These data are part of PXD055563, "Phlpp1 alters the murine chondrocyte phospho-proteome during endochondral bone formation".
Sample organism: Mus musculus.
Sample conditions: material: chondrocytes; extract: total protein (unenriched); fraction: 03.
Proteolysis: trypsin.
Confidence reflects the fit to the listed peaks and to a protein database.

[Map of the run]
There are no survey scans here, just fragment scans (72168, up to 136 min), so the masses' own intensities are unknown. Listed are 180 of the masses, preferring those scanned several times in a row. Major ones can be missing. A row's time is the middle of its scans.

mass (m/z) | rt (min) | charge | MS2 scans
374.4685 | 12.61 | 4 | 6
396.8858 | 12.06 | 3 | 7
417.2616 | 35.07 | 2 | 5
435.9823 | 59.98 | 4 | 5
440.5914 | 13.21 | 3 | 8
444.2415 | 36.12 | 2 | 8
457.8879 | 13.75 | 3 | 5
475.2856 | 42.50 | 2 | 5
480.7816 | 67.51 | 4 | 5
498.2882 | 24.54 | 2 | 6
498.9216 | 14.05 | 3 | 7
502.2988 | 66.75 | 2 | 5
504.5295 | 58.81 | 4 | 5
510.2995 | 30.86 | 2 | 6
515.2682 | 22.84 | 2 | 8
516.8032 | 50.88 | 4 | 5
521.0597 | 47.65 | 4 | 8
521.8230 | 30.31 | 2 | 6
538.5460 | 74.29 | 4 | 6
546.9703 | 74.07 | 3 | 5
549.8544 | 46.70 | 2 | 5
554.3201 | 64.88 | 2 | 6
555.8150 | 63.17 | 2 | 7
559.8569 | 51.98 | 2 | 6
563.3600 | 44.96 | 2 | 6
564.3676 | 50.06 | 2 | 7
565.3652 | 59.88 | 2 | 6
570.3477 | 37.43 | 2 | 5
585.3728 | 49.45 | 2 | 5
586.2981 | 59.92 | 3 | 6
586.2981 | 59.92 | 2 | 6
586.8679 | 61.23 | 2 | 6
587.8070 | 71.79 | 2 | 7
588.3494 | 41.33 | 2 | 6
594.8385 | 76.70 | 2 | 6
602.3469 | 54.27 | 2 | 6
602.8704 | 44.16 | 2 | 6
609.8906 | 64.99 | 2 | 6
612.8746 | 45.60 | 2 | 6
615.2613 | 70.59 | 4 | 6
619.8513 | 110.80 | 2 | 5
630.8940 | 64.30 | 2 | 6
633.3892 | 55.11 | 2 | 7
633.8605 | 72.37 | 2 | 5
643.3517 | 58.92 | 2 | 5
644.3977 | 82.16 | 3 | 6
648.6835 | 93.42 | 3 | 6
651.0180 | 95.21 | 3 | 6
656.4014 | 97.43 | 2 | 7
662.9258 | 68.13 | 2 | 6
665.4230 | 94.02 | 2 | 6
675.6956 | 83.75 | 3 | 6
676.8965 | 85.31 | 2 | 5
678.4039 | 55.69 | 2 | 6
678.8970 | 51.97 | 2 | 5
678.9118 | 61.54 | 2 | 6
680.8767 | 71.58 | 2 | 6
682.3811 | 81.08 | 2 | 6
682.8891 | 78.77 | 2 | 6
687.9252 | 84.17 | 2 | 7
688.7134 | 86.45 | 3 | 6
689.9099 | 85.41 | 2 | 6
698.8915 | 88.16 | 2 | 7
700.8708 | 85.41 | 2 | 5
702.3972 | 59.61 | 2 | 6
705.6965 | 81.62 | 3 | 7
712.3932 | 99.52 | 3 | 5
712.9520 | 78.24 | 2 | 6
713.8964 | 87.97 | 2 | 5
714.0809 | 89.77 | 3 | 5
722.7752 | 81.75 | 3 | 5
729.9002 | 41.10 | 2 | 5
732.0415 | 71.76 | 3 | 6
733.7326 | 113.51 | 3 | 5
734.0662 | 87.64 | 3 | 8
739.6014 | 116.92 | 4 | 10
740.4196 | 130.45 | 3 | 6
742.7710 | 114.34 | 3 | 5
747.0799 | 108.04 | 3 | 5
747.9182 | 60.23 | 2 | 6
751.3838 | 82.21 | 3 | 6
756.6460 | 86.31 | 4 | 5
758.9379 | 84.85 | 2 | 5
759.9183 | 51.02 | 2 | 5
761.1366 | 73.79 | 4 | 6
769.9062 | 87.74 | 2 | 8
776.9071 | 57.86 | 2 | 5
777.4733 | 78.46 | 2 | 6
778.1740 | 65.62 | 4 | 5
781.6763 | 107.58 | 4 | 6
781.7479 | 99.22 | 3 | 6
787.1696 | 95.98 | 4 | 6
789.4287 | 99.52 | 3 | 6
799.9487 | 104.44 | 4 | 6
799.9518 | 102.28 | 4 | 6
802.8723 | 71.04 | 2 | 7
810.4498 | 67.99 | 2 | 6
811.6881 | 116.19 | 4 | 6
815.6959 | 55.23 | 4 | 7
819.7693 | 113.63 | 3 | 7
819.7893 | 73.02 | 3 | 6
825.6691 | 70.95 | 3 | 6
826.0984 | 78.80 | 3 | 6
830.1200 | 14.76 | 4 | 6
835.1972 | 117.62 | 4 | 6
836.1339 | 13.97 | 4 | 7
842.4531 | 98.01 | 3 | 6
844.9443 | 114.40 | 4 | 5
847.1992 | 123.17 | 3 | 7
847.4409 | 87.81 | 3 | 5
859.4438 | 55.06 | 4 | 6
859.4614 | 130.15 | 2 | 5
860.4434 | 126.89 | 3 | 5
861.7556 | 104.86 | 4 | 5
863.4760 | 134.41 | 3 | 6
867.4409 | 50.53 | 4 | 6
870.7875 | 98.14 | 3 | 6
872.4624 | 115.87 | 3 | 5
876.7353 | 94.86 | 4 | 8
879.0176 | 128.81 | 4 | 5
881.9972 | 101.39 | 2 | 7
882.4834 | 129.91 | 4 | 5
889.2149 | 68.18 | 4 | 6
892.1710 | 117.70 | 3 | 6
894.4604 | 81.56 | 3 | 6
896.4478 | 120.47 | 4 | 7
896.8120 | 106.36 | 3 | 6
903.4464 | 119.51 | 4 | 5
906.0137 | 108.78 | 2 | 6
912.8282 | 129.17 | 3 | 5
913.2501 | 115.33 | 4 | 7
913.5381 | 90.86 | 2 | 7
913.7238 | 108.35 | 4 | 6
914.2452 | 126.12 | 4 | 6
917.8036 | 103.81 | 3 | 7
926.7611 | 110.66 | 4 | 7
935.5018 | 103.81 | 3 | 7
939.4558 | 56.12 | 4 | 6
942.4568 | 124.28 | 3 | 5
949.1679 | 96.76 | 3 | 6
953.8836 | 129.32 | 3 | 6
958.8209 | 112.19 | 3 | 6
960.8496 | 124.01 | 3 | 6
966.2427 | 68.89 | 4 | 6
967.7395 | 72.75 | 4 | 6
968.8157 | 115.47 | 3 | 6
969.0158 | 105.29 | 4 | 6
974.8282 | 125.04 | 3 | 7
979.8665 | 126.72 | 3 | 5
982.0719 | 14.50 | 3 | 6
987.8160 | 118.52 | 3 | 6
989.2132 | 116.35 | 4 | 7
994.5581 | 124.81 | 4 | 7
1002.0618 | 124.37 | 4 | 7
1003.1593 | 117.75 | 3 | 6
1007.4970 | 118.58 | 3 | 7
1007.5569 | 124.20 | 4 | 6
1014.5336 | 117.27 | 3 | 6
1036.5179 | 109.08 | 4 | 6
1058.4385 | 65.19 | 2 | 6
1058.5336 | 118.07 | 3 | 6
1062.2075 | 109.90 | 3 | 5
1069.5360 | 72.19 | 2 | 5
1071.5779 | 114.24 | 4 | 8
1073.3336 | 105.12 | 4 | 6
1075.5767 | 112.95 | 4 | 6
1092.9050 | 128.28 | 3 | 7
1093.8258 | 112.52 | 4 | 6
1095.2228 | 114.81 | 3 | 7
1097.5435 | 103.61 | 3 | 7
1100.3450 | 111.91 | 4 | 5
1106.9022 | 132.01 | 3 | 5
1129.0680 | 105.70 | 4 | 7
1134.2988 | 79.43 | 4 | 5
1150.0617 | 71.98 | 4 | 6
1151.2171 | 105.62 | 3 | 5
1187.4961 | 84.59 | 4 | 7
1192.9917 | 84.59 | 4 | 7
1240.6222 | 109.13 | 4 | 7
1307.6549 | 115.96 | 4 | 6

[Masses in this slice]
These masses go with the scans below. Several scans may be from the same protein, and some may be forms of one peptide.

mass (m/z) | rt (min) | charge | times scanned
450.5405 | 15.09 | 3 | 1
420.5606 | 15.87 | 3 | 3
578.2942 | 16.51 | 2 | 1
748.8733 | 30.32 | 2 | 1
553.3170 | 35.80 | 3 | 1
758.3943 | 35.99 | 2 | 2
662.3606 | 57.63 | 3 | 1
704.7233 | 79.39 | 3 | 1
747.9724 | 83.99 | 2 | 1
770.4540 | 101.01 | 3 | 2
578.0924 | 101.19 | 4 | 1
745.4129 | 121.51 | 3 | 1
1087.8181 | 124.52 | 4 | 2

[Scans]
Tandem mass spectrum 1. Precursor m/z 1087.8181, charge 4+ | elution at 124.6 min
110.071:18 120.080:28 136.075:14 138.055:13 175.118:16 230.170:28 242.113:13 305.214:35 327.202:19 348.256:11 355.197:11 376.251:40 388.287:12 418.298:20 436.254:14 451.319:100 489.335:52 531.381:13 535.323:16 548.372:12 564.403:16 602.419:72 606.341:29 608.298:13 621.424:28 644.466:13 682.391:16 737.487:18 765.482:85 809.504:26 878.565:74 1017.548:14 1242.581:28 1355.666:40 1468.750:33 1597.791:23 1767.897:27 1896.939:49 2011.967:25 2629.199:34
Sequences that fit:
1) [TMTpro]-ATEPQNC[Carbamidomethyl]HLIEGLEN[Deamidated]GSEDIDILPSGLAFISTGLK[TMTpro]: likely
Source protein: Serum paraoxonase/lactonase 3 (Pon3, Q62087), if the peptide is right
Assignments: H immonium 110.07, F immonium 120.08, int PSG 242.11, whole tag 305.21, a(1) 348.26, int LPSG 355.20, b(1) 376.25, y(1) 451.32, y(2) 564.40, b(3) 606.34, y(3) 621.42, y(5) 809.50, b(8) 1242.58, b(9) 1355.67, b(10) 1468.75, b(11) 1597.79, b(13) 1767.90, b(14) 1896.94, b(15) 2011.97

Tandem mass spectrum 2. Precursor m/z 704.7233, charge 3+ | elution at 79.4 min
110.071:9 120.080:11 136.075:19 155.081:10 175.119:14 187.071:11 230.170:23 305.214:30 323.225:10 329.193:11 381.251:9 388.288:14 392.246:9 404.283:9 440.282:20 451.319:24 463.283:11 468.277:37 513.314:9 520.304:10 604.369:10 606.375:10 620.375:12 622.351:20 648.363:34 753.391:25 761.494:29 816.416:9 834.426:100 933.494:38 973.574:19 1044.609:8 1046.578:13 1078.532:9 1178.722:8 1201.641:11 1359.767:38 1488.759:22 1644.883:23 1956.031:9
Sequences that fit:
1) [TMTpro]-YPGMPAFAPDK[TMTpro]PGR: near certain
Source protein: Serum paraoxonase/lactonase 3 (Pon3, Q62087)
Assignments: F immonium 120.08, Y immonium 136.08, y(1) 175.12, whole tag 305.21, y(3) 329.19, y(4)²⁺ 381.25, a(1) 440.28, b(1) 468.28, b(3) 622.35, b(4) 753.39, y(4) 761.49, y(6) 973.57, y(7) 1044.61, y(10) 1359.77, y(13) 1644.88

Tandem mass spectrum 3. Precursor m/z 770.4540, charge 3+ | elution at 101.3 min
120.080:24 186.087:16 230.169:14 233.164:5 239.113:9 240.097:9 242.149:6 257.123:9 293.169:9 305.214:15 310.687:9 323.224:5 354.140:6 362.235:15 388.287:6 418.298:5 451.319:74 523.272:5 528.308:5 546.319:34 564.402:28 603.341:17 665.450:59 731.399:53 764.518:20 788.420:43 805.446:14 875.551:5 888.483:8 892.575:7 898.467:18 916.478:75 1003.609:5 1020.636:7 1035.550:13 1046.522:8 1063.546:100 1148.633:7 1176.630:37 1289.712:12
Sequences that fit:
1) [TMTpro]-GPSGQGQFLIQQVTLK[TMTpro]: near certain
Source protein: Mannosyl-oligosaccharide glucosidase (Mogs, Q80UM7)
Assignments: F immonium 120.08, int GQ 186.09, int IQ 242.15, int QQ 257.12, whole tag 305.21, b(1) 362.24, y(1) 451.32, b(3)-H2O 528.31, b(3) 546.32, y(2) 564.40, b(4) 603.34, y(3) 665.45, b(5) 731.40, y(4) 764.52, b(6) 788.42, y(5)-NH3 875.55, a(7) 888.48, y(5) 892.58, b(7)-H2O 898.47, b(7) 916.48, y(6)-NH3 1003.61, y(6) 1020.64, a(8) 1035.55, b(8)-NH3 1046.52, b(8) 1063.55, a(9) 1148.63, b(9) 1176.63, b(10) 1289.71

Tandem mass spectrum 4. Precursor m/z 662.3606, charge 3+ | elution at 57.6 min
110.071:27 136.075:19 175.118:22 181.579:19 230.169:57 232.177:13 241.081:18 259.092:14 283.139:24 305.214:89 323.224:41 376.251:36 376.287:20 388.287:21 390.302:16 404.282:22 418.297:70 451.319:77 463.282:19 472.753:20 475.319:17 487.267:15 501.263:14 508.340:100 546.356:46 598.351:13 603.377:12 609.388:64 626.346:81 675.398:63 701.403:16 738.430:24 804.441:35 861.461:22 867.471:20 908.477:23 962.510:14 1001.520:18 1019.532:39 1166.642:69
Sequences that fit:
1) [TMTpro]-IQEEGTGVEETGK[TMTpro]: near certain
Source protein: Alpha-2-macroglobulin-P (A2m, Q6GQT1)
Assignments: int EE-H2O 241.08, int EE 259.09, whole tag 305.21, a(1) 390.30, b(1) 418.30, y(1) 451.32, y(2) 508.34, b(2) 546.36, y(3) 609.39, b(3) 675.40, y(4) 738.43, b(4) 804.44, b(5) 861.46, y(5) 867.47, b(6) 962.51, b(7)-H2O 1001.52, b(7) 1019.53

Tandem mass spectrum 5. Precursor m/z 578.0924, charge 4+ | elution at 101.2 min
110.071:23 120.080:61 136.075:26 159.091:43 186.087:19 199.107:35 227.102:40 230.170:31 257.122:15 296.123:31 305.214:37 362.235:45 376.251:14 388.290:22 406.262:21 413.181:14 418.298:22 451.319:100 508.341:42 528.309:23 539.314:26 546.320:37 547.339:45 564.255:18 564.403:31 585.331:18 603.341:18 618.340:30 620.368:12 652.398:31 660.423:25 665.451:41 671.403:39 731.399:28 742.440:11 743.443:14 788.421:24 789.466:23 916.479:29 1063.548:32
Same neutral mass as scan 3, in a different charge state and at about the same time. The peaks in common include scan 3's b(4), b(5), b(6), b(7), b(8), y(1), y(2) and y(3).
Sequences that fit:
1) [TMTpro]-GPSGQGQFLIQQVTLK[TMTpro]: near certain
Source protein: Mannosyl-oligosaccharide glucosidase (Mogs, Q80UM7)
Assignments: F immonium 120.08, int GQ 186.09, int QQ 257.12, whole tag 305.21, b(1) 362.24, y(1) 451.32, b(3)-H2O 528.31, b(3) 546.32, y(2) 564.40, b(4)-H2O 585.33, b(4) 603.34, y(3) 665.45, b(5) 731.40, b(6) 788.42, b(7) 916.48, b(8) 1063.55

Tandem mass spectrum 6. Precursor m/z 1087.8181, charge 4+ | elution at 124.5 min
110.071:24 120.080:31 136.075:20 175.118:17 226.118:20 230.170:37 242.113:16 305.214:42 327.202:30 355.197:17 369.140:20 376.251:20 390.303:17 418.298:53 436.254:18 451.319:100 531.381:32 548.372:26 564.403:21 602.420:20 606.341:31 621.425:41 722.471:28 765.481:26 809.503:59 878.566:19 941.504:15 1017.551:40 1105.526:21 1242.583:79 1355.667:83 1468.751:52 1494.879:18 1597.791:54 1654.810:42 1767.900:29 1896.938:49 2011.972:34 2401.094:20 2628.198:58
Sequences that fit:
1) [TMTpro]-ATEPQNC[Carbamidomethyl]HLIEGLEN[Deamidated]GSEDIDILPSGLAFISTGLK[TMTpro]: very likely
Source protein: Serum paraoxonase/lactonase 3 (Pon3, Q62087)
Assignments: H immonium 110.07, F immonium 120.08, int PQ 226.12, int PSG 242.11, whole tag 305.21, int LPSG 355.20, b(1) 376.25, y(1) 451.32, y(2) 564.40, b(3) 606.34, y(3) 621.43, y(4) 722.47, y(5) 809.50, b(7) 1105.53, b(8) 1242.58, b(9) 1355.67, b(10) 1468.75, y(12) 1494.88, b(11) 1597.79, b(12) 1654.81, b(13) 1767.90, b(14) 1896.94, b(15) 2011.97, b(21) 2628.20

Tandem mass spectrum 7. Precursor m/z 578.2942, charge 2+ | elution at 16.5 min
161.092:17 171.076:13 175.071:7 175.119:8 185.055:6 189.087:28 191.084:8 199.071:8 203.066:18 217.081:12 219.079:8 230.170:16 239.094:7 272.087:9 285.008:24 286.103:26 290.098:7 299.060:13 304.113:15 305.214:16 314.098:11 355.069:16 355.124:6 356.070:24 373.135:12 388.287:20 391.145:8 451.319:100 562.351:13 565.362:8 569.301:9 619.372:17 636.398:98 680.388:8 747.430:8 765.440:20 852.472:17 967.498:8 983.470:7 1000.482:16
Sequences that fit:
1) TSDSEGQK[TMTpro]: near certain
Source protein: Nucleolar GTP-binding protein 2 (Gnl2, Q99LH1)
Assignments: a(2) 161.09, b(2)-H2O 171.08, int SD-CO 175.07, int SD-H2O 185.06, b(2) 189.09, int SE-H2O 199.07, int SD 203.07, int SE 217.08, int SDS-H2O 272.09, b(3)-H2O 286.10, int SDS 290.10, b(3) 304.11, whole tag 305.21, b(4)-H2O 373.14, b(4) 391.15, y(1) 451.32, y(2)-NH3 562.35, y(3)-NH3 619.37, y(3) 636.40, y(4)-H2O 747.43, y(4) 765.44, y(5) 852.47, y(6) 967.50

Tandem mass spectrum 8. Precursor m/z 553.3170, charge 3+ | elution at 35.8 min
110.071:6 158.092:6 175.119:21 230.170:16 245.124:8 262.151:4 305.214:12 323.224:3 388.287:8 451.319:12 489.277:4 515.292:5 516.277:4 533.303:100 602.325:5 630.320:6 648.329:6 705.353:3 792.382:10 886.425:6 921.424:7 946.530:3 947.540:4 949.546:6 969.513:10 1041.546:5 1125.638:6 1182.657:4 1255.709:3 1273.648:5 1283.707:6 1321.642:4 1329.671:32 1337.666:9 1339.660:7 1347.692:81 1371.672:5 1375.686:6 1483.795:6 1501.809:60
Sequences that fit:
1) [TMTpro]-K[TMTpro]ESGN[Deamidated]GTLSR: near certain
Source protein: IQ motif and SEC7 domain-containing protein 1 (Iqsec1, Q8R0S2)
Assignments: y(1)-NH3 158.09, y(1) 175.12, y(2)-NH3 245.12, y(2) 262.15, whole tag 305.21, y(5)-H2O 515.29, y(5)-NH3 516.28, y(5) 533.30, y(6)-H2O 630.32, y(6) 648.33, y(7) 705.35, y(8) 792.38, y(9) 921.42, b(5) 1125.64, b(6) 1182.66, a(7) 1255.71, b(7) 1283.71

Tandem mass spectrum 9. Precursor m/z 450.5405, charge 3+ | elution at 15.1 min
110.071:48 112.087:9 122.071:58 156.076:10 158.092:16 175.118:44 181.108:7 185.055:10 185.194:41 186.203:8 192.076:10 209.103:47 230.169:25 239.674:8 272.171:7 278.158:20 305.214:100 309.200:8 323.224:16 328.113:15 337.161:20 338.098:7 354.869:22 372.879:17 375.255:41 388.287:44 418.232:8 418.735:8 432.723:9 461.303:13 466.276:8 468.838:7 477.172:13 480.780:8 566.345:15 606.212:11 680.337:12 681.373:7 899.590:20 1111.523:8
Sequences that fit:
1) AHQC[Carbamidomethyl]GDDDK[TMTpro]: likely
Source protein: Telomerase RNA component interacting RNase (Trir, Q9D735), if the peptide is right
Assignments: H immonium 110.07, a(2) 181.11, b(2) 209.10, whole tag 305.21, b(3) 337.16, y(2) 566.35, y(3) 681.37

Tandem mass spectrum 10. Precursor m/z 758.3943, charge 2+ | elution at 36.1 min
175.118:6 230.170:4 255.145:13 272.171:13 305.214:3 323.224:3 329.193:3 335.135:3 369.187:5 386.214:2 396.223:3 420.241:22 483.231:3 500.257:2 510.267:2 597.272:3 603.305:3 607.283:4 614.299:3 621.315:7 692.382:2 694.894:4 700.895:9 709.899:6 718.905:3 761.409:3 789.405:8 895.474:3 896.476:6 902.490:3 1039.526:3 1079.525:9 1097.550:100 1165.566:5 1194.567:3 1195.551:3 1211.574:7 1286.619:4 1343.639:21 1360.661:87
Sequences that fit:
1) [TMTpro]-N[Deamidated]GGSPALNNNPR: near certain
Source protein: Phospholipid phosphatase 3 (Plpp3, Q99JY8)
Assignments: y(1) 175.12, y(2)-NH3 255.15, y(2) 272.17, whole tag 305.21, y(3)-NH3 369.19, y(3) 386.21, int PALN 396.22, b(1) 420.24, y(4)-NH3 483.23, y(4) 500.26, int PALNN 510.27, y(5)-NH3 597.27, b(4)-H2O 603.31, y(5) 614.30, b(4) 621.32, a(6) 761.41, b(6) 789.41, y(8) 895.47, b(7) 902.49, y(10) 1039.53, y(11)-NH3 1079.53

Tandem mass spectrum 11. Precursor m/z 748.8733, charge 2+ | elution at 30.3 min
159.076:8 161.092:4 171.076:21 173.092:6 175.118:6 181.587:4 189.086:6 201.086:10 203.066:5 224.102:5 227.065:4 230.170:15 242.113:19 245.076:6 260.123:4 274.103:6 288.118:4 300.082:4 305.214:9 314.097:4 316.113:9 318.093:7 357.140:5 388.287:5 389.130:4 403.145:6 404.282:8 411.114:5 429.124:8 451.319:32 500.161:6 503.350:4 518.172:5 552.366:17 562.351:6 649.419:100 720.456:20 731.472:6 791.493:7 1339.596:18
Sequences that fit:
1) TSAEDSDAAPTK[TMTpro]: near certain
Source protein: Nucleolar GTP-binding protein 2 (Gnl2, Q99LH1)
Assignments: int SA 159.08, a(2) 161.09, b(2)-H2O 171.08, int AE-CO 173.09, b(2) 189.09, int AE 201.09, int DS 203.07, int ED-H2O 227.07, b(3)-H2O 242.11, int ED 245.08, b(3) 260.12, int SDA 274.10, int SAE 288.12, int DSD-H2O 300.08, whole tag 305.21, int AED 316.11, int DSD 318.09, int DSDA 389.13, int SAED 403.15, y(1) 451.32, y(2) 552.37, y(3) 649.42, y(4) 720.46, y(5) 791.49

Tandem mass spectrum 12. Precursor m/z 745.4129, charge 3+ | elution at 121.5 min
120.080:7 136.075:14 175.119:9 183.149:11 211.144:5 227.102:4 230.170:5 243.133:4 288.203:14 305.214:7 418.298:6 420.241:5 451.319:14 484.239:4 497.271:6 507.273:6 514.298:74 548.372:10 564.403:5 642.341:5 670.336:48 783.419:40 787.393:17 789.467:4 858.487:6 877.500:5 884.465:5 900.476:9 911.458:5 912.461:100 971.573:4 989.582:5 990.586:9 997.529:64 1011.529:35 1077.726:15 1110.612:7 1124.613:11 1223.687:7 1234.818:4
Sequences that fit:
1) [TMTpro]-DSYIEVLLPLGTDPELR: near certain
Source protein: Acyl-coenzyme A thioesterase 9, mitochondrial (Acot9, Q9R0X4) (or a close relative)
Assignments: Y immonium 136.08, y(1) 175.12, int LP-CO 183.15, int LP 211.14, int PE 227.10, int IE 243.13, y(2) 288.20, whole tag 305.21, b(1) 420.24, int PLGTD 484.24, y(4)-NH3 497.27, b(2) 507.27, y(4) 514.30, a(3) 642.34, b(3) 670.34, b(4) 783.42, y(7) 787.39, a(5) 884.47, y(8) 900.48, b(5) 912.46, y(9) 997.53, b(6) 1011.53, y(10) 1110.61, b(7) 1124.61, y(11) 1223.69

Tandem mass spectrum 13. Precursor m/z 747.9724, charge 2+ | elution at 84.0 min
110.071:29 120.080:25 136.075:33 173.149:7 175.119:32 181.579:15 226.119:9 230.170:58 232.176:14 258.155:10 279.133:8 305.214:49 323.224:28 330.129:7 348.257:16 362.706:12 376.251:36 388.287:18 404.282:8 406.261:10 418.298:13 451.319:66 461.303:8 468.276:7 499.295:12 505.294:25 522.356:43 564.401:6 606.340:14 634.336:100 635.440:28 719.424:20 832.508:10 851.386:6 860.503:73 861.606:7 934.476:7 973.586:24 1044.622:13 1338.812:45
Sequences that fit:
1) [TMTpro]-AEEIIIAK[TMTpro]: very likely
Source protein: Tubulin-specific chaperone E (Tbce, Q8CIV8)
Assignments: whole tag 305.21, a(1) 348.26, b(1) 376.25, y(1) 451.32, b(2) 505.29, y(2) 522.36, a(3) 606.34, b(3) 634.34, y(3) 635.44, a(5) 832.51, b(5) 860.50, y(5) 861.61, b(6) 973.59, b(7) 1044.62

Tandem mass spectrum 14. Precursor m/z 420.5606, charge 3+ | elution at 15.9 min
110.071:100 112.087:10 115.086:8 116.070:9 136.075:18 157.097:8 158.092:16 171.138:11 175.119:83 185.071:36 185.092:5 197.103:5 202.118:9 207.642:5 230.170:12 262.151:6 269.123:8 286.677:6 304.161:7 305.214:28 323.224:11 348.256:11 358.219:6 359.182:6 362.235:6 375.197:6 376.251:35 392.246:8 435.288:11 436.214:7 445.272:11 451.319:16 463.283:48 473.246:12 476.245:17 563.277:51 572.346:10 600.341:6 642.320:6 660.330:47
Sequences that fit:
1) [TMTpro]-ASHPSTAER: near certain
Source protein: Mannosyl-oligosaccharide glucosidase (Mogs, Q80UM7)
Assignments: H immonium 110.07, R-NH3 immonium 112.09, int PS-CO 157.10, y(1)-NH3 158.09, y(1) 175.12, int PS 185.09, y(2) 304.16, whole tag 305.21, a(1) 348.26, y(3) 375.20, b(1) 376.25, a(2) 435.29, b(2)-H2O 445.27, b(2) 463.28, y(4) 476.25, y(5) 563.28, a(3) 572.35, b(3) 600.34, y(6)-H2O 642.32, y(6) 660.33

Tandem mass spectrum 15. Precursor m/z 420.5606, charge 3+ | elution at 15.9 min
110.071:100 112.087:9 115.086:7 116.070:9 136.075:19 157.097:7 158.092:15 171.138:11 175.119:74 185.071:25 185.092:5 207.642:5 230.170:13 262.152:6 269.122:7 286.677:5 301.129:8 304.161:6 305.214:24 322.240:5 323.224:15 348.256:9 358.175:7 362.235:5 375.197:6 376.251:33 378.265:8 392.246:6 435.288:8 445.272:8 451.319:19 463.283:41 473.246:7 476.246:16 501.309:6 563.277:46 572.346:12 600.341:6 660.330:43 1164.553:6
Same precursor as scan 14 and at about the same time. Shared peaks include that scan's b(2), b(3), y(1), y(2), y(3), y(4), y(5) and y(6).
Sequences that fit:
1) [TMTpro]-ASHPSTAER: near certain
Source protein: Mannosyl-oligosaccharide glucosidase (Mogs, Q80UM7)
Assignments: H immonium 110.07, R-NH3 immonium 112.09, int PS-CO 157.10, y(1)-NH3 158.09, y(1) 175.12, int PS 185.09, y(2) 304.16, whole tag 305.21, a(1) 348.26, y(3)-NH3 358.18, y(3) 375.20, b(1) 376.25, a(2) 435.29, b(2)-H2O 445.27, b(2) 463.28, y(4) 476.25, y(5) 563.28, a(3) 572.35, b(3) 600.34, y(6) 660.33

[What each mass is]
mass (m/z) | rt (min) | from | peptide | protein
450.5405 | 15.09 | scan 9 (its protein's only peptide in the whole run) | AHQC[Carbamidomethyl]GDDDK[TMTpro] (uncertain) | Trir, if the peptide is right (rests on one peptide)
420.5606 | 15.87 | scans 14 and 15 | [TMTpro]-ASHPSTAER | Mogs
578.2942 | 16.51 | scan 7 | TSDSEGQK[TMTpro] | Gnl2
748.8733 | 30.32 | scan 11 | TSAEDSDAAPTK[TMTpro] | Gnl2
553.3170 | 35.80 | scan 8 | [TMTpro]-K[TMTpro]ESGN[Deamidated]GTLSR | Iqsec1
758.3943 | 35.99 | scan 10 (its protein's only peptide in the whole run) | [TMTpro]-N[Deamidated]GGSPALNNNPR | Plpp3 (rests on one peptide)
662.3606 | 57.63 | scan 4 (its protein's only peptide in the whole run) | [TMTpro]-IQEEGTGVEETGK[TMTpro] | A2m (rests on one peptide)
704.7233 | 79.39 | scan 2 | [TMTpro]-YPGMPAFAPDK[TMTpro]PGR | Pon3
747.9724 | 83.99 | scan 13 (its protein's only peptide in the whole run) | [TMTpro]-AEEIIIAK[TMTpro] | Tbce (rests on one peptide)
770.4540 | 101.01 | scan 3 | [TMTpro]-GPSGQGQFLIQQVTLK[TMTpro] | Mogs
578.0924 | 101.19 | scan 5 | [TMTpro]-GPSGQGQFLIQQVTLK[TMTpro] | Mogs
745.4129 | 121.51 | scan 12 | [TMTpro]-DSYIEVLLPLGTDPELR | Acot9 (or a close relative)
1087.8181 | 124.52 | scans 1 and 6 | [TMTpro]-ATEPQNC[Carbamidomethyl]HLIEGLEN[Deamidated]GSEDIDILPSGLAFISTGLK[TMTpro] | Pon3

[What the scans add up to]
- Scans 2 and 6: 2 peptides of Serum paraoxonase/lactonase 3 (Pon3, Q62087). These scans cover residues 36-84 of its 354 residues. Scan 1 may belong here too.
- Scans 3, 5, 14 and 15: 2 peptides of Mannosyl-oligosaccharide glucosidase (Mogs, Q80UM7). These scans cover residues 309-324 and 585-593 of its 834 residues.
- Scans 7 and 11: 2 peptides of Nucleolar GTP-binding protein 2 (Gnl2, Q99LH1). These scans cover residues 642-653 and 711-718 of its 728 residues.